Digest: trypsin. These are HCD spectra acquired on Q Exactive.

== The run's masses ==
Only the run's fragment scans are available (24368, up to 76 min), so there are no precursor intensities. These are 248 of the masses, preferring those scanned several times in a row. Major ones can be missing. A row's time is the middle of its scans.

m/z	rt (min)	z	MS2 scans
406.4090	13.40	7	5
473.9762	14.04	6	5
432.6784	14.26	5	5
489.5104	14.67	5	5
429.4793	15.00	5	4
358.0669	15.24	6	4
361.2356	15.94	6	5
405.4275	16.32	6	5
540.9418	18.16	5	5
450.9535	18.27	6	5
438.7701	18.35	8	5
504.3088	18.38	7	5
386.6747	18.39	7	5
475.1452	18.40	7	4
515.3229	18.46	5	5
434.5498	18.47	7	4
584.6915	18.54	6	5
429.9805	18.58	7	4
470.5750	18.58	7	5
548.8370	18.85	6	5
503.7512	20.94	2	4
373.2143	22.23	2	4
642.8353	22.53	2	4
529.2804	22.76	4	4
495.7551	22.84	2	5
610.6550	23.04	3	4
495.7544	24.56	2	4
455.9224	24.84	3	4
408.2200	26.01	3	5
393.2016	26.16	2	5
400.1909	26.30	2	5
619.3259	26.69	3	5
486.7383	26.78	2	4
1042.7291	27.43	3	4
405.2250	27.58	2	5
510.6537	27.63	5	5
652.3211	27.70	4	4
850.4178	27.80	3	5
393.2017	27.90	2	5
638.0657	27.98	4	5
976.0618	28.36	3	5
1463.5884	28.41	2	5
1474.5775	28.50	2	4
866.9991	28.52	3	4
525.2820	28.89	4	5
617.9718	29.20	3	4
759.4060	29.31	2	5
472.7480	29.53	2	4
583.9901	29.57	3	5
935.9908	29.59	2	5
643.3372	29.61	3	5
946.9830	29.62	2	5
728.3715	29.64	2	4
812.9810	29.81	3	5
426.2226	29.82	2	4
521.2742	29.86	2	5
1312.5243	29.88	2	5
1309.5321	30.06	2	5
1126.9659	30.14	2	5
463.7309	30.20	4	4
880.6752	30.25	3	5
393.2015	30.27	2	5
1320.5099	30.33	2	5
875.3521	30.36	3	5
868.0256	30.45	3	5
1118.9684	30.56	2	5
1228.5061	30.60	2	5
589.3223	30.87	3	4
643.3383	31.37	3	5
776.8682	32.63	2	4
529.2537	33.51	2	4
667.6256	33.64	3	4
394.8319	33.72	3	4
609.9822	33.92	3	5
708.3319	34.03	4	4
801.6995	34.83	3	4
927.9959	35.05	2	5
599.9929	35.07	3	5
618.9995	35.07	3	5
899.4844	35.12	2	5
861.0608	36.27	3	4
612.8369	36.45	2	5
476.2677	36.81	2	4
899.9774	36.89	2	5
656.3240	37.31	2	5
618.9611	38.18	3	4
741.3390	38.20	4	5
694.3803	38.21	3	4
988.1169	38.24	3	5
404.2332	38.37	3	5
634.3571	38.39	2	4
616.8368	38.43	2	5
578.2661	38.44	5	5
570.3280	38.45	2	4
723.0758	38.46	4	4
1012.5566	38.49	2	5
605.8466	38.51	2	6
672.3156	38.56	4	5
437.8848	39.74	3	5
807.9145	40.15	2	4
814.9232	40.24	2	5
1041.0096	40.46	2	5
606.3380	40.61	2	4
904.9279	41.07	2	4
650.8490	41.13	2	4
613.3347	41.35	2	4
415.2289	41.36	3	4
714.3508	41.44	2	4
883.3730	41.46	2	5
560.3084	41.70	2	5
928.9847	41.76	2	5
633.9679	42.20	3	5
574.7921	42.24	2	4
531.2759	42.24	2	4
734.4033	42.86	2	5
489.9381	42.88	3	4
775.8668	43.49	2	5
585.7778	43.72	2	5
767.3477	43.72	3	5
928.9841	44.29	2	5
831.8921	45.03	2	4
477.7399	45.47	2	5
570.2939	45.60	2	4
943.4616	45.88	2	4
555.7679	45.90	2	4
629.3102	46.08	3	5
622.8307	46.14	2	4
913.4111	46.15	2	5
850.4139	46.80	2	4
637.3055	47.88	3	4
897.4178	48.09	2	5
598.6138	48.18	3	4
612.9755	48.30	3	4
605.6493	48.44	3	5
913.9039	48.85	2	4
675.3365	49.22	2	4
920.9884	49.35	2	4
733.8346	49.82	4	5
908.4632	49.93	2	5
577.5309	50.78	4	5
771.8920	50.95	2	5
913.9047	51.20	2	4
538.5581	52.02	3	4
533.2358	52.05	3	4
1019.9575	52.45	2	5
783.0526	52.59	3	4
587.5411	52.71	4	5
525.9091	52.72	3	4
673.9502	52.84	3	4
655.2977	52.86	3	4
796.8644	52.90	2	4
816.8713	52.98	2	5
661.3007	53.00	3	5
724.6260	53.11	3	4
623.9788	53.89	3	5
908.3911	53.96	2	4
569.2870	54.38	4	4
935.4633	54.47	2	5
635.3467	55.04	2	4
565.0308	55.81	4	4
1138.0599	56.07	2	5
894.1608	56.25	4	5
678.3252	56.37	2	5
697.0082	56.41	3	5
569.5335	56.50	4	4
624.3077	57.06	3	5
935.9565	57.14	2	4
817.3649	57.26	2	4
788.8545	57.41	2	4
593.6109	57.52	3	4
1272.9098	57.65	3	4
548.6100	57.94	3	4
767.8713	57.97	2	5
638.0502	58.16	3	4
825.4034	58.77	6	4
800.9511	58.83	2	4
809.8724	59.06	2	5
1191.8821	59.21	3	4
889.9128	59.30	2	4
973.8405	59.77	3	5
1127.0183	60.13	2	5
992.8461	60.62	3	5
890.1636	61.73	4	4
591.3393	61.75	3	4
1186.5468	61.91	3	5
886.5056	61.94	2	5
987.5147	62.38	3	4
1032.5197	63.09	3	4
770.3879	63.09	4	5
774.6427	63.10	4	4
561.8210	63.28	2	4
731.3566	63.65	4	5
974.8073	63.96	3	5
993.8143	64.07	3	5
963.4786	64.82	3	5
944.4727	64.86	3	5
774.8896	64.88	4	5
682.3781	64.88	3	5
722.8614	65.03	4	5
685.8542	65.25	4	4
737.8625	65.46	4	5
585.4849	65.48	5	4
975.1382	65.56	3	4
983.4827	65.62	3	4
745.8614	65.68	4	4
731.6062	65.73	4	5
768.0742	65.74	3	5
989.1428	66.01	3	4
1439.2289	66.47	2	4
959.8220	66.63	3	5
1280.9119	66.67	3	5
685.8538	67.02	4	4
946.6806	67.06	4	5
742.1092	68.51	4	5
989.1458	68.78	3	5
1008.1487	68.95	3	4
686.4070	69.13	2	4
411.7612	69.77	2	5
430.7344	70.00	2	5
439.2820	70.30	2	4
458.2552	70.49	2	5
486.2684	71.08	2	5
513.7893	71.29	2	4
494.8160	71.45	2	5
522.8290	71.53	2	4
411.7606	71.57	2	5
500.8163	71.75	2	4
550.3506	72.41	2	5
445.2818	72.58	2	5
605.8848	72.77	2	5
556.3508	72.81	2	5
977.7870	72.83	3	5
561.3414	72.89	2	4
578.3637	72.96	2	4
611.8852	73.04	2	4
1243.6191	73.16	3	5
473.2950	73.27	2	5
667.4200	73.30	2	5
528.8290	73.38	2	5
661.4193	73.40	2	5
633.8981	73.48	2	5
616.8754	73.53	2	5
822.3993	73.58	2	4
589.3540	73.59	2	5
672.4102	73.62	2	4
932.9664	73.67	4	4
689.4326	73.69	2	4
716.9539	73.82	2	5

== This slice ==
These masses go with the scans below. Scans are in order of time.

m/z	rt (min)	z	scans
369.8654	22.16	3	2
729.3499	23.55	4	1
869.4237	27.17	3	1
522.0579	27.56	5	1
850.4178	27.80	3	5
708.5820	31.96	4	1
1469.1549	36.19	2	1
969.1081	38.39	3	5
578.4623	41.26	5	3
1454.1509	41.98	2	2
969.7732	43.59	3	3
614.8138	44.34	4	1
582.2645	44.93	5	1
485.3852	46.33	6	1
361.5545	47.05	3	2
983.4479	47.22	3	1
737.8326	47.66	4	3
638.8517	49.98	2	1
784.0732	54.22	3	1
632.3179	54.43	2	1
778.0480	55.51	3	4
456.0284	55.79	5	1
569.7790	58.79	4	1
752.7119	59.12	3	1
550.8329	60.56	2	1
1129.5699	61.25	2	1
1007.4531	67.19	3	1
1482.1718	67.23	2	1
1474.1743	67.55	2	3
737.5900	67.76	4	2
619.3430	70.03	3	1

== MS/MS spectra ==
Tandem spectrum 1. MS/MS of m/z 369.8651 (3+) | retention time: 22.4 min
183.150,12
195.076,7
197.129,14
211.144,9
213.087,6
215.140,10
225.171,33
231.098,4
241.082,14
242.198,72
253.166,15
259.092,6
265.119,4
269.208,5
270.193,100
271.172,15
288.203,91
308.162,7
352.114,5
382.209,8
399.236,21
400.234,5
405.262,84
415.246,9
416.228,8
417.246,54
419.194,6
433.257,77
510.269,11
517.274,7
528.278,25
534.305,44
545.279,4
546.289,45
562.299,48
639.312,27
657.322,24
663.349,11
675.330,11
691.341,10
Possible identities:
1. RLYEEEIR - good
Marked peaks:
| m/z | ion |
|---|---|
| 231.098 | EE-CO internal |
| 241.082 | EE-H2O internal |
| 242.198 | a2 |
| 253.166 | b2-NH3 |
| 259.092 | EE internal |
| 270.193 | b2 |
| 288.203 | y2 |
| 399.236 | y3-H2O |
| 405.262 | a3 |
| 415.246 | b3-H2O |
| 416.228 | b3-NH3 |
| 417.246 | y3 |
| 433.257 | b3 |
| 528.278 | y4-H2O |
| 534.305 | a4 |
| 546.289 | y4 |
| 562.299 | b4 |
| 657.322 | y5-H2O |
| 663.349 | a5 |
| 675.330 | y5 |
| 691.341 | b5 |

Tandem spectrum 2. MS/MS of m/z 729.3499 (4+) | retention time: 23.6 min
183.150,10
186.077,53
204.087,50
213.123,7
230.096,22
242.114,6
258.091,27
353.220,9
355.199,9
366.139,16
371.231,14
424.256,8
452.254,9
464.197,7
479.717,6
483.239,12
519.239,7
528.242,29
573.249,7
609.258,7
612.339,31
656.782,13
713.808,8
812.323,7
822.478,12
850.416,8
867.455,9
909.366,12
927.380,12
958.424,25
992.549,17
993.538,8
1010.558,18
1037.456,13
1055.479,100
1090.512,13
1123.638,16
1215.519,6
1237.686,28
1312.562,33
Possible identities:
1. KLEPSGPISTINPC(+57.02)PPC(+57.02)KEC(+57.02)HK + O-linked sugar of composition HexNAc1Hex1 (+365.132 Da) (site open) - good
Marked peaks:
| m/z | ion |
|---|---|
| 186.077 | HexNAc-H2O oxonium |
| 204.087 | HexNAc oxonium |
| 230.096 | PC(+57.02)-CO internal |
| 242.114 | PSG internal |
| 258.091 | PC(+57.02) internal |
| 353.220 | b3-H2O |
| 355.199 | b7++ |
| 366.139 | HexHexNAc oxonium |
| 371.231 | b3 |
| 452.254 | PSGPI internal |
| 479.717 | y7++ |
| 483.239 | PPC(+57.02)K internal |
| 519.239 | y8-H2O++ |
| 528.242 | y8++ |
| 573.249 | y4 |
| 612.339 | b6 |
| 656.782 | y10++ |
| 713.808 | y11++ |
| 812.323 | PC(+57.02)KEC(+57.02)H internal |
| 822.478 | b8 |
| 850.416 | Y0+++ |
| 958.424 | y7 |
| 992.549 | b10-H2O |
| 993.538 | b10-NH3 |
| 1010.558 | b10 |
| 1037.456 | y8-H2O |
| 1055.479 | y8 |
| 1123.638 | b11 |
| 1215.519 | y9 |
| 1237.686 | b12 |
| 1312.562 | y10 |

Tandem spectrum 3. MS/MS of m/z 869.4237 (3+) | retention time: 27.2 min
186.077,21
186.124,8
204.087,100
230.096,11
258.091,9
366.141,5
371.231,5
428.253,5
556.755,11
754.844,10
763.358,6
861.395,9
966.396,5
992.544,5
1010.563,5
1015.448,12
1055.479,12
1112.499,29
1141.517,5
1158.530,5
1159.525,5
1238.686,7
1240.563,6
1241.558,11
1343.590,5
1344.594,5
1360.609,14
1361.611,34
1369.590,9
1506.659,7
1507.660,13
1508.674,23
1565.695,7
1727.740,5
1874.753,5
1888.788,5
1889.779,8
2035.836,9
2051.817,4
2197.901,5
Possible identities:
1. KLEPSGPISTINPC(+57.02)PPC(+57.02)K(+57.02)EC(+57.02)HK - speculative
2. KLEPSGPISTINPC(+57.02)PPC(+57.02)KEC(+57.02)H(+57.02)K - speculative
Marked peaks (best match):
| m/z | ion |
|---|---|
| 371.231 | b3 |
| 556.755 | y8++ |
| 992.544 | b10-H2O |
| 1010.563 | b10 |
| 1015.448 | y7 |
| 1112.499 | y8 |
| 1369.590 | y10 |

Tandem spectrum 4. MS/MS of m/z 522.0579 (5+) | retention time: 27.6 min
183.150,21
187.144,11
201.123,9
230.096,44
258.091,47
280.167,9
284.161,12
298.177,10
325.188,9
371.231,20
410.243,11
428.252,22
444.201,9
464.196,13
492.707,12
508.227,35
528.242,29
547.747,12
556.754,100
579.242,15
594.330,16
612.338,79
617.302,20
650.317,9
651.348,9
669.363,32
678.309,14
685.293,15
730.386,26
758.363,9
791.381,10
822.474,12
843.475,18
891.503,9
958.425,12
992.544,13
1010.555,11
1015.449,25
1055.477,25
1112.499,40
Possible identities:
1. KLEPSGPISTINPC(+57.02)PPC(+57.02)K(+57.02)EC(+57.02)HK - speculative
2. KLEPSGPISTINPC(+57.02)PPC(+57.02)KE(+57.02)C(+57.02)HK - speculative
Marked peaks (best match):
| m/z | ion |
|---|---|
| 201.123 | IS internal |
| 230.096 | PC(+57.02)-CO internal |
| 258.091 | PC(+57.02) internal |
| 280.167 | PIS-H2O internal |
| 298.177 | PIS internal |
| 325.188 | INP internal |
| 371.231 | b3 |
| 444.201 | y3 |
| 508.227 | y7++ |
| 547.747 | y8-H2O++ |
| 556.754 | y8++ |
| 594.330 | b6-H2O |
| 612.338 | b6 |
| 685.293 | y10++ |
| 758.363 | y5 |
| 822.474 | b8 |
| 891.503 | b9-H2O |
| 992.544 | b10-H2O |
| 1010.555 | b10 |
| 1015.449 | y7 |
| 1112.499 | y8 |

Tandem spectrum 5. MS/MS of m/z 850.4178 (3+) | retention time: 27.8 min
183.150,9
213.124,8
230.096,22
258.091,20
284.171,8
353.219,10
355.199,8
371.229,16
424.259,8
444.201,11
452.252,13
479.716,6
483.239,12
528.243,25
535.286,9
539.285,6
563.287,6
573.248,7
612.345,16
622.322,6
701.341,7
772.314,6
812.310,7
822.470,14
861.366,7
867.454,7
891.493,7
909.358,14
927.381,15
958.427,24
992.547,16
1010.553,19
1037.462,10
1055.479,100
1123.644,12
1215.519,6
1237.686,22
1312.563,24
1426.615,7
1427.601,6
Possible identities:
1. KLEPSGPISTINPC(+57.02)PPC(+57.02)KEC(+57.02)HK - firm
Marked peaks:
| m/z | ion |
|---|---|
| 230.096 | PC(+57.02)-CO internal |
| 258.091 | PC(+57.02) internal |
| 284.171 | y2 |
| 353.219 | b3-H2O |
| 355.199 | b7++ |
| 371.229 | b3 |
| 444.201 | y3 |
| 452.252 | PSGPI internal |
| 479.716 | y7++ |
| 483.239 | PPC(+57.02)K internal |
| 528.243 | y8++ |
| 539.285 | PSGPIS internal |
| 573.248 | y4 |
| 612.345 | b6 |
| 701.341 | y5 |
| 772.314 | PPC(+57.02)KEC(+57.02) internal |
| 822.470 | b8 |
| 861.366 | y6 |
| 891.493 | b9-H2O |
| 958.427 | y7 |
| 992.547 | b10-H2O |
| 1010.553 | b10 |
| 1037.462 | y8-H2O |
| 1055.479 | y8 |
| 1123.644 | b11 |
| 1215.519 | y9 |
| 1237.686 | b12 |
| 1312.563 | y10 |
| 1426.615 | y11 |

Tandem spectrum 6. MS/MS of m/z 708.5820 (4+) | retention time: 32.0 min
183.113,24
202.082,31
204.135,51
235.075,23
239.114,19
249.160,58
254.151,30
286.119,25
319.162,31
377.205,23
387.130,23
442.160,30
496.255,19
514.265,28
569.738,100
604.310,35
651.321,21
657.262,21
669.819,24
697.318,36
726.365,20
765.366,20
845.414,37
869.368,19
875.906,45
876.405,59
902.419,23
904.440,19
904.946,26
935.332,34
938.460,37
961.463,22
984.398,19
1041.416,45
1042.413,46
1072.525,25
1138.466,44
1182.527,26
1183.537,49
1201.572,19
Possible identities: no confident match

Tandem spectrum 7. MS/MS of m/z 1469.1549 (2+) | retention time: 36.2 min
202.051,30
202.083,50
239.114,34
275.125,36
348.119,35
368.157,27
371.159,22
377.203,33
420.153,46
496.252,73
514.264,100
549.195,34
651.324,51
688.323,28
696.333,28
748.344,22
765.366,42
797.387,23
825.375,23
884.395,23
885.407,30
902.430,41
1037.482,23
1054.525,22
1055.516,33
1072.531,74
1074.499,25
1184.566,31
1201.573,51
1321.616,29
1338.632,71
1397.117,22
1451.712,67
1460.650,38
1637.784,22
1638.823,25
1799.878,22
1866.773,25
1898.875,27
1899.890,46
Possible identities:
1. SNW(+31.99)EAGNTFTC(+57.02)SVLHEGLHNHHTEK - good
Marked peaks:
| m/z | ion |
|---|---|
| 202.083 | b2 |
| 239.114 | HT internal |
| 275.125 | HH internal |
| 348.119 | W(+31.99)E internal |
| 368.157 | HTE internal |
| 377.203 | y3 |
| 420.153 | b3 |
| 496.252 | y4-H2O |
| 514.264 | y4 |
| 549.195 | b4 |
| 651.324 | y5 |
| 748.344 | y6-NH3 |
| 765.366 | y6 |
| 885.407 | y7-NH3 |
| 902.430 | y7 |
| 1054.525 | y9-H2O |
| 1055.516 | y9-NH3 |
| 1072.531 | y9 |
| 1201.573 | y10 |
| 1321.616 | y11-NH3 |
| 1338.632 | y11 |
| 1451.712 | y12 |
| 1460.650 | p-NH3++ |
| 1898.875 | y16 |
| 1899.890 | y16 isotope |

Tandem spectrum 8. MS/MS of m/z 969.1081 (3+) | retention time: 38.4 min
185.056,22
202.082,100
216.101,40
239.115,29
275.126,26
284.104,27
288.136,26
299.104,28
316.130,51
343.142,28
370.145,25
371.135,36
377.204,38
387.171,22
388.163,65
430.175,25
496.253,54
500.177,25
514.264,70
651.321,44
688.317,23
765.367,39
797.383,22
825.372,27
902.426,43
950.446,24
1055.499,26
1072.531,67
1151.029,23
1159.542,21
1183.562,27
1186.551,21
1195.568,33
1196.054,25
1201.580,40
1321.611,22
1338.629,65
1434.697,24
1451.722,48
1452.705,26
Relative to scan 7, the neutral mass is about 31.99 Da lighter. The peaks in common include scan 7's y4, y5, y6, y7, y9, y10, y11 and y12. Shifted by that mass: that scan's b3 to 388.163.
Possible identities:
1. SNWEAGNTFTC(+57.02)SVLHEGLHNHHTEK - firm
Marked peaks:
| m/z | ion |
|---|---|
| 185.056 | b2-NH3 |
| 202.082 | b2 |
| 239.115 | HT internal |
| 275.126 | HH internal |
| 288.136 | WE-CO internal |
| 316.130 | WE internal |
| 371.135 | b3-NH3 |
| 377.204 | y3 |
| 388.163 | b3 |
| 430.175 | NWE internal |
| 496.253 | y4-H2O |
| 500.177 | b4-NH3 |
| 514.264 | y4 |
| 651.321 | y5 |
| 765.367 | y6 |
| 902.426 | y7 |
| 1055.499 | y9-NH3 |
| 1072.531 | y9 |
| 1151.029 | y20-NH3++ |
| 1159.542 | y20++ |
| 1183.562 | y10-H2O |
| 1186.551 | y21-NH3++ |
| 1201.580 | y10 |
| 1321.611 | y11-NH3 |
| 1338.629 | y11 |
| 1434.697 | y12-NH3 |
| 1451.722 | y12 |

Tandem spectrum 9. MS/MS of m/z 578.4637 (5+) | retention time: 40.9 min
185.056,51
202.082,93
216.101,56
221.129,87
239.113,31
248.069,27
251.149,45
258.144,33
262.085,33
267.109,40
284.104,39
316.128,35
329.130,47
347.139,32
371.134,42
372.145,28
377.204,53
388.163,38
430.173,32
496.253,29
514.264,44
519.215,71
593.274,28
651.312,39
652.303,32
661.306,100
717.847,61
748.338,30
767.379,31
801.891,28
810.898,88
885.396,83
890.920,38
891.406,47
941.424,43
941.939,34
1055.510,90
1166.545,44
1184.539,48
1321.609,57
Relative to scan 8, the neutral mass is about 17.02 Da lighter. The peaks in common include scan 8's b2, b3, y3, y4 and y5. Moved by the same mass: that scan's y6 to 748.338, y7 to 885.396, y9 to 1055.510, y10 to 1184.539, y11 to 1321.609.
Possible identities:
1. SNWEAGNTFTC(+57.02)SVLHEGLHN(-17.03)HHTEK - fair
Marked peaks:
| m/z | ion |
|---|---|
| 185.056 | b2-NH3 |
| 202.082 | b2 |
| 239.113 | HT internal |
| 248.069 | C(+57.02)S internal |
| 251.149 | LH internal |
| 258.144 | y2-H2O |
| 262.085 | TC(+57.02) internal |
| 267.109 | HE internal |
| 316.128 | WE internal |
| 329.130 | C(+57.02)SV-H2O internal |
| 347.139 | C(+57.02)SV internal |
| 371.134 | b3-NH3 |
| 372.145 | HN(-17.03)H internal |
| 377.204 | y3 |
| 388.163 | b3 |
| 430.173 | NWE internal |
| 496.253 | y4-H2O |
| 514.264 | y4 |
| 651.312 | y5 |
| 652.303 | y11-H2O++ |
| 661.306 | y11++ |
| 717.847 | y12++ |
| 748.338 | y6 |
| 767.379 | y13++ |
| 801.891 | y14-H2O++ |
| 810.898 | y14++ |
| 885.396 | y7 |
| 890.920 | y15++ |
| 941.424 | y16++ |
| 1055.510 | y9 |
| 1166.545 | y10-H2O |
| 1184.539 | y10 |
| 1321.609 | y11 |

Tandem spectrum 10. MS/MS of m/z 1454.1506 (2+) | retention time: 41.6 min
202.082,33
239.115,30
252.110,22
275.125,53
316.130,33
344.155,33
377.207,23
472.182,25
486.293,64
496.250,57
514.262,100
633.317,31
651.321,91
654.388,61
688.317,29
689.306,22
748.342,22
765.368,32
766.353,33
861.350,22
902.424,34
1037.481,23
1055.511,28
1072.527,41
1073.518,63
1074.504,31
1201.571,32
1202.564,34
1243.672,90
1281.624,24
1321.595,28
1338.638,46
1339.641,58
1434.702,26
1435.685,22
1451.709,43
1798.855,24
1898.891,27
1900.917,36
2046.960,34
Possible identities:
1. SNWEAGN(+0.98)TFTC(+57.02)SVLHEGLHNHHTEK as its M+1 isotope - tentative
2. SN(+0.98)WEAGNTFTC(+57.02)SVLHEGLHNHHTEK as its M+1 isotope - speculative
Marked peaks (best match):
| m/z | ion |
|---|---|
| 202.082 | b2 |
| 239.115 | HT internal |
| 252.110 | HN internal |
| 275.125 | HH internal |
| 316.130 | WE internal |
| 377.207 | y3 |
| 496.250 | y4-H2O |
| 514.262 | y4 |
| 633.317 | y5-H2O |
| 651.321 | y5 |
| 748.342 | y6-NH3 |
| 765.368 | y6 |
| 902.424 | y7 |
| 1055.511 | y9-NH3 |
| 1072.527 | y9 |
| 1201.571 | y10 |
| 1202.564 | y10 isotope |
| 1321.595 | y11-NH3 |
| 1338.638 | y11 |
| 1339.641 | y11 isotope |
| 1434.702 | y12-NH3 |
| 1451.709 | y12 |
| 1898.891 | y16 |

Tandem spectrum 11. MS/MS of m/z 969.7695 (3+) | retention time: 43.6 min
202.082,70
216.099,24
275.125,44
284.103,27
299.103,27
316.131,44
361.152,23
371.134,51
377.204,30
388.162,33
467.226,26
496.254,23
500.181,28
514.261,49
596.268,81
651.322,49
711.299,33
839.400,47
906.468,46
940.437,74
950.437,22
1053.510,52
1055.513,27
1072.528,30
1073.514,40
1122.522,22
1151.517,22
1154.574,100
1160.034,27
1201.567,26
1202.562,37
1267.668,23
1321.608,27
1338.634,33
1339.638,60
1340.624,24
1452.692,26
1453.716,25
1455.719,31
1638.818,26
Possible identities:
1. SNWEAGNTFTC(+57.02)SVLHEGLHN(+0.98)HHTEK as its M+1 isotope - good
Marked peaks:
| m/z | ion |
|---|---|
| 202.082 | b2 |
| 216.099 | NT internal |
| 275.125 | HH internal |
| 316.131 | WE internal |
| 371.134 | b3-NH3 |
| 377.204 | y3 |
| 388.162 | b3 |
| 496.254 | y4-H2O |
| 500.181 | b4-NH3 |
| 514.261 | y4 |
| 651.322 | y5 |
| 950.437 | y16++ |
| 1055.513 | y9-H2O |
| 1073.514 | y9 |
| 1122.522 | y19-H2O++ |
| 1151.517 | y20-NH3++ |
| 1160.034 | y20++ |
| 1202.562 | y10 |
| 1321.608 | y11-H2O |
| 1339.638 | y11 |
| 1452.692 | y12 |
| 1638.818 | y14 |

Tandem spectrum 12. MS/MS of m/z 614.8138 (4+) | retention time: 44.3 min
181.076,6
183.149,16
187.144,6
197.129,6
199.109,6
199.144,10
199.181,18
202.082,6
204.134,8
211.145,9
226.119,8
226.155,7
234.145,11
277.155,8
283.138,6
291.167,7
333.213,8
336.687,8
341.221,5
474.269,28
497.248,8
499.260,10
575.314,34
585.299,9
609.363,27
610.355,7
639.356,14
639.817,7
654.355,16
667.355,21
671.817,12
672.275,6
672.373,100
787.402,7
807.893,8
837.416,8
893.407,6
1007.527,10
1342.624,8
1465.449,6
Possible identities:
1. GLGDRPAPKDKWSNFDPTGLER - good
Marked peaks:
| m/z | ion |
|---|---|
| 199.109 | PT internal |
| 202.082 | SN internal |
| 226.155 | PK internal |
| 336.687 | y6++ |
| 474.269 | y4 |
| 499.260 | b5 |
| 575.314 | y5 |
| 639.356 | a7 |
| 654.355 | y6-H2O |
| 667.355 | b7 |
| 672.373 | y6 |
| 787.402 | y7 |
| 1007.527 | b10 |

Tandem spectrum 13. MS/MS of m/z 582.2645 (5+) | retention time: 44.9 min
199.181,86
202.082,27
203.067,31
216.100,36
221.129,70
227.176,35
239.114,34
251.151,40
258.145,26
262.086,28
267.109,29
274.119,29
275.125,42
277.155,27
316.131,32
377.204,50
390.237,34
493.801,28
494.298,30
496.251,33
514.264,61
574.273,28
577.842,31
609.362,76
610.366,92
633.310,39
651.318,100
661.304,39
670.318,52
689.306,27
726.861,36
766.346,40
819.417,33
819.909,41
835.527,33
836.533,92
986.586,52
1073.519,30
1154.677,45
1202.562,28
Possible identities:
1. SNWEAGNTFTC(+57.02)SVLHEGLHN(+0.98)HHTEK as its M+1 isotope - tentative
2. SN(+0.98)WEAGNTFTC(+57.02)SVLHEGLHN(+0.98)HHTEK - speculative
3. SNWEAGN(+0.98)TFTC(+57.02)SVLHEGLHN(+0.98)HHTEK - speculative
Marked peaks (best match):
| m/z | ion |
|---|---|
| 202.082 | b2 |
| 258.145 | y2-H2O |
| 377.204 | y3 |
| 496.251 | y4-H2O |
| 514.264 | y4 |
| 633.310 | y5-H2O |
| 651.318 | y5 |
| 661.304 | y11-H2O++ |
| 670.318 | y11++ |
| 726.861 | y12++ |
| 766.346 | y6 |
| 819.909 | y14++ |
| 1073.519 | y9 |
| 1202.562 | y10 |

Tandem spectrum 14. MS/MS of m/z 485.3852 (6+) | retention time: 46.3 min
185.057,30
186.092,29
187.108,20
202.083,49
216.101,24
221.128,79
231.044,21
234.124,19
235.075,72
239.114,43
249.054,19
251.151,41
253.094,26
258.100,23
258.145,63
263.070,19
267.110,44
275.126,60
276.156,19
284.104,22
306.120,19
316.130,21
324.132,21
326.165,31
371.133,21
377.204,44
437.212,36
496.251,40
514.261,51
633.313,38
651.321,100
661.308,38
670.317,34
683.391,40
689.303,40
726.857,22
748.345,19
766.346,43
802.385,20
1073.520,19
Relative to scan 8, the neutral mass is about 1.97 Da heavier. Shared peaks include scan 8's b2, y3, y4 and y5.
Possible identities:
1. SNWEAGN(+0.98)TFTC(+57.02)SVLHEGLHN(+0.98)HHTEK - fair
2. SN(+0.98)WEAGNTFTC(+57.02)SVLHEGLHN(+0.98)HHTEK - speculative
3. SNWEAGNTFTC(+57.02)SVLHEGLHN(+0.98)HHTEK as its M+1 isotope - speculative
Marked peaks (best match):
| m/z | ion |
|---|---|
| 185.057 | b2-NH3 |
| 187.108 | SV internal |
| 202.083 | b2 |
| 239.114 | HT internal |
| 251.151 | LH internal |
| 253.094 | HN(+0.98) internal |
| 258.145 | y2-H2O |
| 267.110 | HE internal |
| 275.126 | HH internal |
| 276.156 | y2 |
| 306.120 | HEG-H2O internal |
| 316.130 | WE internal |
| 324.132 | HEG internal |
| 326.165 | y5++ |
| 371.133 | b3-NH3 |
| 377.204 | y3 |
| 437.212 | LHEG internal |
| 496.251 | y4-H2O |
| 514.261 | y4 |
| 633.313 | y5-H2O |
| 651.321 | y5 |
| 661.308 | y11-H2O++ |
| 670.317 | y11++ |
| 726.857 | y12++ |
| 748.345 | y6-H2O |
| 766.346 | y6 |
| 1073.520 | y9 |

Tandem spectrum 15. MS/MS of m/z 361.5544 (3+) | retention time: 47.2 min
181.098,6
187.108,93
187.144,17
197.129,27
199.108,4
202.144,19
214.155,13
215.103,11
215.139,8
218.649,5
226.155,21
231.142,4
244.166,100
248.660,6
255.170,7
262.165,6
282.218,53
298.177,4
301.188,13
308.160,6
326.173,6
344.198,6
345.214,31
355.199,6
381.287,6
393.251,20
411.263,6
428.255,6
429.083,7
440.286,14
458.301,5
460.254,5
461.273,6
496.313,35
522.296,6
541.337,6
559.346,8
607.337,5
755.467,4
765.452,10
Possible identities:
1. DVLT(-18.01)ITLTPK - fair
2. DVLTIT(-18.01)LTPK - speculative
Marked peaks (best match):
| m/z | ion |
|---|---|
| 181.098 | TP-H2O internal |
| 187.108 | a2 |
| 187.144 | IT-CO internal |
| 197.129 | LT(-18.01) internal |
| 199.108 | TP internal |
| 215.103 | b2 |
| 215.139 | IT internal |
| 226.155 | y2-H2O |
| 244.166 | y2 |
| 298.177 | T(-18.01)IT internal |
| 345.214 | y3 |
| 411.263 | LT(-18.01)IT internal |
| 440.286 | y4-H2O |
| 458.301 | y4 |
| 541.337 | y5-H2O |
| 559.346 | y5 |
| 755.467 | y7 |

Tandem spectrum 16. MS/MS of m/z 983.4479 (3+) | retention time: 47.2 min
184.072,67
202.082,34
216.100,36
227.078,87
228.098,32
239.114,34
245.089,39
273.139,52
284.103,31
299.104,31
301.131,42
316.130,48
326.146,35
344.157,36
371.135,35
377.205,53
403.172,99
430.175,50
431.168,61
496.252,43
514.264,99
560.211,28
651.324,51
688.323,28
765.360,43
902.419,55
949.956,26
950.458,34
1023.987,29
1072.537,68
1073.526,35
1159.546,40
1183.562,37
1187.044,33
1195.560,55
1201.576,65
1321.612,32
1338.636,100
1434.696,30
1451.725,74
Compared with scan 8, this peptide measures about 43.02 Da heavier. The peaks in common include that scan's y5, y6, y7, y9, y10, y11, y12 and y20++.
Possible identities:
1. (+43.01)-SNWEAGNTFTC(+57.02)SVLHEGLHNHHTEK - good
Marked peaks:
| m/z | ion |
|---|---|
| 216.100 | NT internal |
| 227.078 | b2-H2O |
| 239.114 | HT internal |
| 245.089 | b2 |
| 301.131 | NW internal |
| 316.130 | WE internal |
| 344.157 | AGNT internal |
| 377.205 | y3 |
| 403.172 | a3 |
| 430.175 | NWE internal |
| 431.168 | b3 |
| 496.252 | y4-H2O |
| 514.264 | y4 |
| 560.211 | b4 |
| 651.324 | y5 |
| 765.360 | y6 |
| 902.419 | y7 |
| 949.956 | y16++ |
| 950.458 | y16++ isotope |
| 1072.537 | y9 |
| 1159.546 | y20++ |
| 1183.562 | y10-H2O |
| 1201.576 | y10 |
| 1321.612 | y11-NH3 |
| 1338.636 | y11 |
| 1434.696 | y12-NH3 |
| 1451.725 | y12 |

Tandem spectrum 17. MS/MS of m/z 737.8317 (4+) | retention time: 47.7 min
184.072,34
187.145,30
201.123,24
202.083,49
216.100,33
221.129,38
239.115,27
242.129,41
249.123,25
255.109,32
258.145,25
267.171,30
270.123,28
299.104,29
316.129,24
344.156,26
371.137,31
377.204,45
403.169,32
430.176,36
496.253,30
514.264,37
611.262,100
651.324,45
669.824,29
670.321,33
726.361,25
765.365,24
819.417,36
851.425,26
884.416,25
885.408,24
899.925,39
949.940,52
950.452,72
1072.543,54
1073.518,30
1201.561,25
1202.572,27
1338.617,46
The same neutral mass and time as scan 16, whose y3, y4, y5, y6, y9, y10, y11 and y16++ recur. So it is probably the same peptide, though this scan can't settle it alone.
Possible identities: none found

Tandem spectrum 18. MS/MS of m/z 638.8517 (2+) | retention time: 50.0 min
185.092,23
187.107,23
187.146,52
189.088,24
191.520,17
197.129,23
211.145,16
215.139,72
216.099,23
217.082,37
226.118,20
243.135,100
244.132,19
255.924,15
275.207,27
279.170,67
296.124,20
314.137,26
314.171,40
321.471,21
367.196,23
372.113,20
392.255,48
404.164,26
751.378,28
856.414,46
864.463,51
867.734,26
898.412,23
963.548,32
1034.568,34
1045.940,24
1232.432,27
Possible identities:
1. LEAVLNTTC(+57.02)KK - firm
Marked peaks:
| m/z | ion |
|---|---|
| 215.139 | a2 |
| 243.135 | b2 |
| 275.207 | y2 |
| 314.171 | b3 |
| 751.378 | y6 |
| 864.463 | y7 |
| 1034.568 | y9 |

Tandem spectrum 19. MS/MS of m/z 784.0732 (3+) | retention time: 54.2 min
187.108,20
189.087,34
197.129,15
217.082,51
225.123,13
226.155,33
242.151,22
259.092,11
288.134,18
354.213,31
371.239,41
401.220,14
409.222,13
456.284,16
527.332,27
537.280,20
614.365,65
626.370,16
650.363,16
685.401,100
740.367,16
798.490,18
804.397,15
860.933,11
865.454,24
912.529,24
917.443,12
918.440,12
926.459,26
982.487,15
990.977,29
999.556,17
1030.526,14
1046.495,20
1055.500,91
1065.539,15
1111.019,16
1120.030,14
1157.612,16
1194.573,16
Possible identities:
1. SETSPKPW(+3.99)IYGTSNLASGVPVR - fair
Marked peaks:
| m/z | ion |
|---|---|
| 189.087 | a2 |
| 197.129 | VP internal |
| 217.082 | b2 |
| 226.155 | PK internal |
| 288.134 | PW(+3.99) internal |
| 354.213 | y3-NH3 |
| 371.239 | y3 |
| 401.220 | PW(+3.99)I internal |
| 527.332 | y5 |
| 614.365 | y6 |
| 626.370 | PKPW(+3.99)I internal |
| 685.401 | y7 |
| 798.490 | y8 |
| 912.529 | y9 |
| 917.443 | b8 |
| 918.440 | b8 isotope |
| 999.556 | y10 |
| 1030.526 | b9 |

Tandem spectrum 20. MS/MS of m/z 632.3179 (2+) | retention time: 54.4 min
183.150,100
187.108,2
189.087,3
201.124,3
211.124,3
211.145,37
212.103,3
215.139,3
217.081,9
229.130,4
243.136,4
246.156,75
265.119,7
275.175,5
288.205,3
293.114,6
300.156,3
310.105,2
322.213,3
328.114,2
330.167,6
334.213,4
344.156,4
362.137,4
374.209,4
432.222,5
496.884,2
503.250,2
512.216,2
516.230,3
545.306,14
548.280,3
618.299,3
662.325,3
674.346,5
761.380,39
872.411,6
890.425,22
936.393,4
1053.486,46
Possible identities:
1. (+26.02)-ALYESELADAR - good
Marked peaks:
| m/z | ion |
|---|---|
| 183.150 | a2 |
| 189.087 | ES-CO internal |
| 211.145 | b2 |
| 215.139 | EL-CO internal |
| 217.081 | ES internal |
| 229.130 | y2-NH3 |
| 243.136 | EL internal |
| 246.156 | y2 |
| 265.119 | YE-CO internal |
| 293.114 | YE internal |
| 300.156 | LAD internal |
| 330.167 | SEL internal |
| 344.156 | y3-NH3 |
| 374.209 | b3 |
| 432.222 | y4 |
| 503.250 | b4 |
| 545.306 | y5 |
| 674.346 | y6 |
| 761.380 | y7 |
| 872.411 | y8-H2O |
| 890.425 | y8 |
| 1053.486 | y9 |

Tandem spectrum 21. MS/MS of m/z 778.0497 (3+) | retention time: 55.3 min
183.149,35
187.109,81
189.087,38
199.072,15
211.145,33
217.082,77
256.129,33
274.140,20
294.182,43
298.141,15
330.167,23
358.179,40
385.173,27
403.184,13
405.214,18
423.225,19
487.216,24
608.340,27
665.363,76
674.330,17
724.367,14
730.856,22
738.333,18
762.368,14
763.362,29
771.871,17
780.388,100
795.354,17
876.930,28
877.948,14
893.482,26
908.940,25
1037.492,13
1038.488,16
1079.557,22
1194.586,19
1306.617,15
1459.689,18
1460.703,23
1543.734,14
Possible identities:
1. SVSELPIM(+15.99)HQDWLNGK(+58.01)EFK - tentative
Marked peaks:
| m/z | ion |
|---|---|
| 183.149 | LP-CO internal |
| 187.109 | b2 |
| 189.087 | SE-CO internal |
| 199.072 | SE-H2O internal |
| 211.145 | LP internal |
| 217.082 | SE internal |
| 256.129 | b3-H2O |
| 274.140 | b3 |
| 294.182 | y2 |
| 330.167 | SEL internal |
| 358.179 | PIM(+15.99) internal |
| 385.173 | b4-H2O |
| 403.184 | b4 |
| 405.214 | y3-H2O |
| 423.225 | y3 |
| 487.216 | NGK(+58.01)E internal |
| 763.362 | y6-NH3 |
| 780.388 | y6 |
| 795.354 | y12-NH3++ |
| 893.482 | y7 |
| 908.940 | y14++ |
| 1079.557 | y8 |
| 1194.586 | y9 |
| 1459.689 | y11 |
| 1460.703 | y11 isotope |

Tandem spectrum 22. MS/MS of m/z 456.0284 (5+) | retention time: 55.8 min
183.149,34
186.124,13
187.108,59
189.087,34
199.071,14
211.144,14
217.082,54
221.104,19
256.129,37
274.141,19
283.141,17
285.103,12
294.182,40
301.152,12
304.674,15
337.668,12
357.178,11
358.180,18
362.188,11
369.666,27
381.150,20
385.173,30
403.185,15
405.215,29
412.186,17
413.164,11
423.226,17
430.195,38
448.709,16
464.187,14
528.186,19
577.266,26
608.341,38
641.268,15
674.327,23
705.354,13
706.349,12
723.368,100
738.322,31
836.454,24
Possible identities:
1. SVSELPIM(+15.99)HQDWLN(+0.98)GKEFK as its M+1 isotope - good
Marked peaks:
| m/z | ion |
|---|---|
| 183.149 | LP-CO internal |
| 186.124 | GK internal |
| 187.108 | b2 |
| 189.087 | SE-CO internal |
| 199.071 | SE-H2O internal |
| 211.144 | LP internal |
| 217.082 | SE internal |
| 256.129 | b3-H2O |
| 274.141 | b3 |
| 285.103 | M(+15.99)H internal |
| 294.182 | y2 |
| 301.152 | N(+0.98)GK internal |
| 304.674 | y5++ |
| 358.180 | PIM(+15.99) internal |
| 362.188 | y6++ |
| 381.150 | HQD internal |
| 385.173 | b4-H2O |
| 403.185 | b4 |
| 405.215 | y3-H2O |
| 413.164 | M(+15.99)HQ internal |
| 423.226 | y3 |
| 430.195 | N(+0.98)GKE internal |
| 528.186 | M(+15.99)HQD internal |
| 608.341 | y5 |
| 705.354 | y6-H2O |
| 706.349 | y6-NH3 |
| 723.368 | y6 |
| 738.322 | PIM(+15.99)HQD internal |
| 836.454 | y7 |

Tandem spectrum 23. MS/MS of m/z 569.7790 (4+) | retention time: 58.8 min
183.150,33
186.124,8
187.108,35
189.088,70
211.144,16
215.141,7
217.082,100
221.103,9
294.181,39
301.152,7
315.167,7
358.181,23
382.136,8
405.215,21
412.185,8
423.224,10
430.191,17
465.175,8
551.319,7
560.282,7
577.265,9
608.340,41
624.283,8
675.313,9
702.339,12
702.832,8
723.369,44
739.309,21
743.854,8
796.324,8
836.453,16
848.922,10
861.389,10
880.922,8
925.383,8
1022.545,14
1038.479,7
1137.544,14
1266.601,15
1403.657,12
Possible identities:
1. SVSELPIM(+15.99)HQ(+0.98)DWLN(+0.98)GKEFK - good
2. SVSELP(+15.99)IMHQ(+0.98)DWLN(+0.98)GKEFK - speculative
Marked peaks (best match):
| m/z | ion |
|---|---|
| 183.150 | LP-CO internal |
| 186.124 | GK internal |
| 187.108 | b2 |
| 189.088 | SE-CO internal |
| 211.144 | LP internal |
| 217.082 | SE internal |
| 294.181 | y2 |
| 301.152 | N(+0.98)GK internal |
| 315.167 | GKE internal |
| 358.181 | PIM(+15.99) internal |
| 382.136 | HQ(+0.98)D internal |
| 405.215 | y3-H2O |
| 423.224 | y3 |
| 430.191 | N(+0.98)GKE internal |
| 551.319 | y4 |
| 560.282 | y9-H2O++ |
| 608.340 | y5 |
| 624.283 | PIM(+15.99)HQ(+0.98) internal |
| 702.339 | y11++ |
| 723.369 | y6 |
| 739.309 | PIM(+15.99)HQ(+0.98)D internal |
| 836.453 | y7 |
| 848.922 | y14-CH4SO++ |
| 880.922 | y14++ |
| 1022.545 | y8 |
| 1137.544 | y9 |
| 1266.601 | y10 |
| 1403.657 | y11 |

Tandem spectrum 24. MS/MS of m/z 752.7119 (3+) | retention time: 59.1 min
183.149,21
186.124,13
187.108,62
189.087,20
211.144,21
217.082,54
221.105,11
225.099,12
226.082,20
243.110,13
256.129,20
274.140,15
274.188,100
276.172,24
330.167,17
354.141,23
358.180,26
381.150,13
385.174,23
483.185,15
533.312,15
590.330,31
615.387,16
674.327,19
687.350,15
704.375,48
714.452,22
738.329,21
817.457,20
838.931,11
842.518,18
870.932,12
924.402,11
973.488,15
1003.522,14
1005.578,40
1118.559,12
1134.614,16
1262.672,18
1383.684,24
Compared with scan 23, this peptide measures about 19.97 Da lighter. Recurring here: scan 23's b2. Moved by the same mass, divided by the ion's charge: that scan's y11 to 1383.684, y14++ to 870.932.
Possible identities:
1. SVSELPIM(+15.99)HQDWLNGKE(-18.01)FK - tentative
Marked peaks:
| m/z | ion |
|---|---|
| 187.108 | b2 |
| 256.129 | b3-H2O |
| 274.140 | b3 |
| 276.172 | y2-H2O |
| 330.167 | SEL internal |
| 358.180 | PIM(+15.99) internal |
| 381.150 | HQD internal |
| 385.174 | b4-H2O |
| 533.312 | y4 |
| 590.330 | y5 |
| 687.350 | y6-NH3 |
| 704.375 | y6 |
| 738.329 | PIM(+15.99)HQD internal |
| 817.457 | y7 |
| 838.931 | y14-CH4SO++ |
| 870.932 | y14++ |
| 1118.559 | y9 |
| 1383.684 | y11 |

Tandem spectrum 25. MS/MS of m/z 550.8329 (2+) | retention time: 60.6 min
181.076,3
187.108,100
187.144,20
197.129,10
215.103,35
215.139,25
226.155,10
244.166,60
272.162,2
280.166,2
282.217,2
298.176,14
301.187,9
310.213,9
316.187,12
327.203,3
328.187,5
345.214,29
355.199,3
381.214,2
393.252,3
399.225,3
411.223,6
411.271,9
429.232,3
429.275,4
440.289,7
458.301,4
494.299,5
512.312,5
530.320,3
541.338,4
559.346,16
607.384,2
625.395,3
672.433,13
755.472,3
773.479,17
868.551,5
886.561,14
Possible identities:
1. DVLTITLTPK - firm
Marked peaks:
| m/z | ion |
|---|---|
| 187.108 | a2 |
| 187.144 | LT-CO internal |
| 197.129 | LT-H2O internal |
| 215.103 | b2 |
| 215.139 | LT internal |
| 226.155 | y2-H2O |
| 244.166 | y2 |
| 298.176 | TIT-H2O internal |
| 316.187 | TIT internal |
| 327.203 | y3-H2O |
| 328.187 | b3 |
| 345.214 | y3 |
| 411.223 | b4-H2O |
| 429.232 | b4 |
| 429.275 | LTIT internal |
| 440.289 | y4-H2O |
| 458.301 | y4 |
| 541.338 | y5-H2O |
| 559.346 | y5 |
| 672.433 | y6 |
| 755.472 | y7-H2O |
| 773.479 | y7 |
| 868.551 | y8-H2O |
| 886.561 | y8 |

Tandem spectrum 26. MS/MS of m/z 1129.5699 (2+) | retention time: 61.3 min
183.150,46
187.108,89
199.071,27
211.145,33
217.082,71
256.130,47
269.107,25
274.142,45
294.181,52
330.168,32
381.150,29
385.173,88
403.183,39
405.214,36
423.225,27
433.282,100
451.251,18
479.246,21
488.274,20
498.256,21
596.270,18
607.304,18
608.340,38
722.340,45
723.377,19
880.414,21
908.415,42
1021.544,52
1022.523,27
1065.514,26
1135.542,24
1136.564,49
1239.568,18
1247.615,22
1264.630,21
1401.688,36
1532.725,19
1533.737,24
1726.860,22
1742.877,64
Against scan 23, this peptide measures about 17.96 Da lighter. The peaks in common include that scan's b2, y2, y3 and y5.
Possible identities:
1. SVSELPIMHQDWLNGKEFK - firm
Marked peaks:
| m/z | ion |
|---|---|
| 183.150 | LP-CO internal |
| 187.108 | b2 |
| 199.071 | SE-H2O internal |
| 211.145 | LP internal |
| 217.082 | SE internal |
| 256.130 | b3-H2O |
| 269.107 | MH internal |
| 274.142 | b3 |
| 294.181 | y2 |
| 330.168 | SEL internal |
| 381.150 | HQD internal |
| 385.173 | b4-H2O |
| 403.183 | b4 |
| 405.214 | y3-H2O |
| 423.225 | y3 |
| 479.246 | PIMH internal |
| 498.256 | b5-H2O |
| 607.304 | PIMHQ internal |
| 608.340 | y5 |
| 1021.544 | y8 |
| 1136.564 | y9 |
| 1247.615 | y10-NH3 |
| 1264.630 | y10 |
| 1401.688 | y11 |
| 1532.725 | y12 |
| 1533.737 | y12 isotope |
| 1742.877 | y14 |

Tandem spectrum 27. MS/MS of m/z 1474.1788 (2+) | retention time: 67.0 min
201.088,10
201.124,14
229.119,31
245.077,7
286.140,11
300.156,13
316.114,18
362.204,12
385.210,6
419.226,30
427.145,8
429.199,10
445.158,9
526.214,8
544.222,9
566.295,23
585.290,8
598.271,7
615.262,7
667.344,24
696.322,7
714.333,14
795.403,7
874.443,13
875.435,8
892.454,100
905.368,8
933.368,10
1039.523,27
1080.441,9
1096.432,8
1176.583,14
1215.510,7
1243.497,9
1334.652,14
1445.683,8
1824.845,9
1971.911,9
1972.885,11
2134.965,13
Possible identities:
1. VEAEDLGVYYC(+57.02)WQGTHFPQTFGGGTK - firm
Marked peaks:
| m/z | ion |
|---|---|
| 201.088 | EA internal |
| 201.124 | a2 |
| 229.119 | b2 |
| 245.077 | ED internal |
| 286.140 | DLG internal |
| 300.156 | b3 |
| 316.114 | AED internal |
| 362.204 | y4 |
| 385.210 | DLGV internal |
| 419.226 | y5 |
| 429.199 | b4 |
| 445.158 | EAED internal |
| 526.214 | b5-H2O |
| 544.222 | b5 |
| 566.295 | y6 |
| 667.344 | y7 |
| 696.322 | b7-H2O |
| 714.333 | b7 |
| 795.403 | y8 |
| 874.443 | y9-H2O |
| 875.435 | y9-NH3 |
| 892.454 | y9 |
| 1039.523 | y10 |
| 1176.583 | y11 |
| 1334.652 | y13 |
| 1445.683 | y14-NH3 |
| 2134.965 | y18 |

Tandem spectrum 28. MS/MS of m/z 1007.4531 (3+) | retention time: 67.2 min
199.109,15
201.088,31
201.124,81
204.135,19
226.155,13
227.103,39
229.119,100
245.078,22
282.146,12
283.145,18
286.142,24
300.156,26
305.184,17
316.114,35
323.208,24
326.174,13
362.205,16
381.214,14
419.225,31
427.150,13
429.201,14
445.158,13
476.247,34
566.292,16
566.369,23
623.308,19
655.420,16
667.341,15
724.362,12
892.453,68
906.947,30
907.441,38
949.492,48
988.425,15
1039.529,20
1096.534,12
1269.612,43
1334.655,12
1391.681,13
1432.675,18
Possible identities:
1. VEAEDLGIYYC(+57.02)WQ(+0.98)N(+0.98)THFPQTFGGGTK - speculative
2. VEAEDLGIYYC(+57.02)WQ(+0.98)NTHFPQTFGGGTK as its M+1 isotope - speculative
3. VEAEDLGIYYC(+57.02)WQN(+0.98)THFPQTFGGGTK as its M+1 isotope - speculative
Marked peaks (best match):
| m/z | ion |
|---|---|
| 201.124 | a2 |
| 229.119 | b2 |
| 282.146 | b3-H2O |
| 286.142 | DLG internal |
| 300.156 | b3 |
| 305.184 | y3 |
| 316.114 | AED internal |
| 362.205 | y4 |
| 419.225 | y5 |
| 429.201 | b4 |
| 445.158 | EAED internal |
| 566.292 | y6 |
| 667.341 | y7 |
| 892.453 | y9 |
| 1039.529 | y10 |

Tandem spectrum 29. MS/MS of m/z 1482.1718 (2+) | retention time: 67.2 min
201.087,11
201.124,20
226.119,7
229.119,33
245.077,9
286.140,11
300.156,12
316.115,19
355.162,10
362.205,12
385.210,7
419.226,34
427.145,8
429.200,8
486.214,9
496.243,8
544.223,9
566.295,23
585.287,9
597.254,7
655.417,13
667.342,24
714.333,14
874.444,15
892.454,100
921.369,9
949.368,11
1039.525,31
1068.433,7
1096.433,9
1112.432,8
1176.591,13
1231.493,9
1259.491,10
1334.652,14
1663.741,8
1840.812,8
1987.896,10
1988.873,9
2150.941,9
Relative to scan 27, the neutral mass is about 15.99 Da heavier. The peaks in common include scan 27's y4, y5, y6, y7, y9, y10, y11 and y13. Moved by the same mass: scan 27's y18 to 2150.941.
Possible identities:
1. VEAEDLGVYYC(+57.02)W(+15.99)QGTHFPQTFGGGTK - fair
Marked peaks:
| m/z | ion |
|---|---|
| 201.087 | EA internal |
| 201.124 | a2 |
| 226.119 | PQ internal |
| 229.119 | b2 |
| 245.077 | ED internal |
| 286.140 | DLG internal |
| 300.156 | b3 |
| 316.115 | AED internal |
| 362.205 | y4 |
| 385.210 | DLGV internal |
| 419.226 | y5 |
| 429.200 | b4 |
| 544.223 | b5 |
| 566.295 | y6 |
| 667.342 | y7 |
| 714.333 | b7 |
| 874.444 | y9-H2O |
| 892.454 | y9 |
| 1039.525 | y10 |
| 1176.591 | y11 |
| 1334.652 | y13 |
| 1987.896 | y17 |
| 2150.941 | y18 |

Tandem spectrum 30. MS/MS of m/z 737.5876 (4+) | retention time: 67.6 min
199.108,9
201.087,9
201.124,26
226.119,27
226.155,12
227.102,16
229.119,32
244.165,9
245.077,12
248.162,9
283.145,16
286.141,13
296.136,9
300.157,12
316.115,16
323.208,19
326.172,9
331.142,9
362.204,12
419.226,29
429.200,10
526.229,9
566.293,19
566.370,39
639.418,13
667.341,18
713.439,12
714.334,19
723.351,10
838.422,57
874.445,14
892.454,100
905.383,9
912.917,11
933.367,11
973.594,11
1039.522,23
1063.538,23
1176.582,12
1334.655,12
Same neutral mass as scan 27, at another charge. The peaks in common include scan 27's y4, y5, y6, y7, y9, y10, y11 and y13.
Possible identities:
1. VEAEDLGVYYC(+57.02)WQGTHFPQTFGGGTK - firm
Marked peaks:
| m/z | ion |
|---|---|
| 201.087 | EA internal |
| 201.124 | a2 |
| 226.119 | PQ internal |
| 229.119 | b2 |
| 245.077 | ED internal |
| 248.162 | y2 |
| 286.141 | DLG internal |
| 296.136 | GTH internal |
| 300.157 | b3 |
| 316.115 | AED internal |
| 362.204 | y4 |
| 419.226 | y5 |
| 429.200 | b4 |
| 566.293 | y6 |
| 667.341 | y7 |
| 714.334 | b7 |
| 723.351 | y14-NH3++ |
| 874.445 | y9-H2O |
| 892.454 | y9 |
| 1039.522 | y10 |
| 1176.582 | y11 |
| 1334.655 | y13 |

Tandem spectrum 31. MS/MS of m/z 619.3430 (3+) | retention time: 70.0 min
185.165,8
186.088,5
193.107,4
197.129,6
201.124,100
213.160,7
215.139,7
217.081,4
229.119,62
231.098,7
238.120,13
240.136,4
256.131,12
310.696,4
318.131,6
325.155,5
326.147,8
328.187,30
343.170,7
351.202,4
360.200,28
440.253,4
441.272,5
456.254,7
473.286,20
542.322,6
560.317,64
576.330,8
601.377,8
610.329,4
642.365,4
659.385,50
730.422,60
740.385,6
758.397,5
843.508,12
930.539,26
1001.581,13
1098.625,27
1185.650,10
Possible identities:
1. N(+0.98)IVLTQ(+0.98)SPASLAVSLGQR - good
Marked peaks:
| m/z | ion |
|---|---|
| 185.165 | IV-CO internal |
| 186.088 | GQ internal |
| 197.129 | LT-H2O internal |
| 201.124 | a2 |
| 213.160 | IV internal |
| 215.139 | LT internal |
| 217.081 | Q(+0.98)S internal |
| 229.119 | b2 |
| 231.098 | TQ(+0.98) internal |
| 238.120 | SPA-H2O internal |
| 256.131 | SPA internal |
| 318.131 | TQ(+0.98)S internal |
| 328.187 | b3 |
| 343.170 | y3-NH3 |
| 360.200 | y3 |
| 440.253 | PASLA internal |
| 441.272 | b4 |
| 456.254 | y4-NH3 |
| 473.286 | y4 |
| 542.322 | b5 |
| 560.317 | y5 |
| 642.365 | y6-NH3 |
| 659.385 | y6 |
| 730.422 | y7 |
| 740.385 | b7-H2O |
| 758.397 | b7 |
| 843.508 | y8 |
| 930.539 | y9 |
| 1001.581 | y10 |
| 1098.625 | y11 |
| 1185.650 | y12 |

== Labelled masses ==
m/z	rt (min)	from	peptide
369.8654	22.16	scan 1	RLYEEEIR
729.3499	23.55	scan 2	KLEPSGPISTINPC(+57.02)PPC(+57.02)KEC(+57.02)HK and O-linked sugar of composition HexNAc1Hex1 (+365.132 Da), position not fixed by the fragments
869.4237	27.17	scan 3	KLEPSGPISTINPC(+57.02)PPC(+57.02)K(+57.02)EC(+57.02)HK (only a guess)
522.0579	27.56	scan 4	KLEPSGPISTINPC(+57.02)PPC(+57.02)K(+57.02)EC(+57.02)HK (only a guess)
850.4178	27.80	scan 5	KLEPSGPISTINPC(+57.02)PPC(+57.02)KEC(+57.02)HK
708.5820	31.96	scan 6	not assigned
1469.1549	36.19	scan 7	SNW(+31.99)EAGNTFTC(+57.02)SVLHEGLHNHHTEK
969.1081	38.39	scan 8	SNWEAGNTFTC(+57.02)SVLHEGLHNHHTEK
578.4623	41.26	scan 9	SNWEAGNTFTC(+57.02)SVLHEGLHN(-17.03)HHTEK (uncertain)
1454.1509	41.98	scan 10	SNWEAGN(+0.98)TFTC(+57.02)SVLHEGLHNHHTEK as its M+1 isotope (uncertain)
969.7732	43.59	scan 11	SNWEAGNTFTC(+57.02)SVLHEGLHN(+0.98)HHTEK as its M+1 isotope
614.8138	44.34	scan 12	GLGDRPAPKDKWSNFDPTGLER
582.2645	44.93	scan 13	SNWEAGNTFTC(+57.02)SVLHEGLHN(+0.98)HHTEK as its M+1 isotope (modification uncertain)
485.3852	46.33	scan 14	SNWEAGN(+0.98)TFTC(+57.02)SVLHEGLHN(+0.98)HHTEK (uncertain)
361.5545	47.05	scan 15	DVLT(-18.01)ITLTPK (site uncertain)
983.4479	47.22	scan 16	(+43.01)-SNWEAGNTFTC(+57.02)SVLHEGLHNHHTEK
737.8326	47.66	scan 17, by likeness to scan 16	(+43.01)-SNWEAGNTFTC(+57.02)SVLHEGLHNHHTEK
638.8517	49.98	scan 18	LEAVLNTTC(+57.02)KK
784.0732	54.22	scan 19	SETSPKPW(+3.99)IYGTSNLASGVPVR (uncertain)
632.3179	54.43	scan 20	(+26.02)-ALYESELADAR
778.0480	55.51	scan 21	SVSELPIM(+15.99)HQDWLNGK(+58.01)EFK (uncertain)
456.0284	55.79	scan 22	SVSELPIM(+15.99)HQDWLN(+0.98)GKEFK as its M+1 isotope
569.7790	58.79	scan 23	SVSELPIM(+15.99)HQ(+0.98)DWLN(+0.98)GKEFK (site uncertain)
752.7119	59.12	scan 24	SVSELPIM(+15.99)HQDWLNGKE(-18.01)FK (uncertain)
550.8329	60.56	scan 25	DVLTITLTPK
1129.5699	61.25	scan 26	SVSELPIMHQDWLNGKEFK
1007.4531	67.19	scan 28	VEAEDLGIYYC(+57.02)WQ(+0.98)N(+0.98)THFPQTFGGGTK (uncertain)
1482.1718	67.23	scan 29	VEAEDLGVYYC(+57.02)W(+15.99)QGTHFPQTFGGGTK (uncertain)
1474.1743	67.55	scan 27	VEAEDLGVYYC(+57.02)WQGTHFPQTFGGGTK
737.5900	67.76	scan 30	VEAEDLGVYYC(+57.02)WQGTHFPQTFGGGTK
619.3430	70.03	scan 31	N(+0.98)IVLTQ(+0.98)SPASLAVSLGQR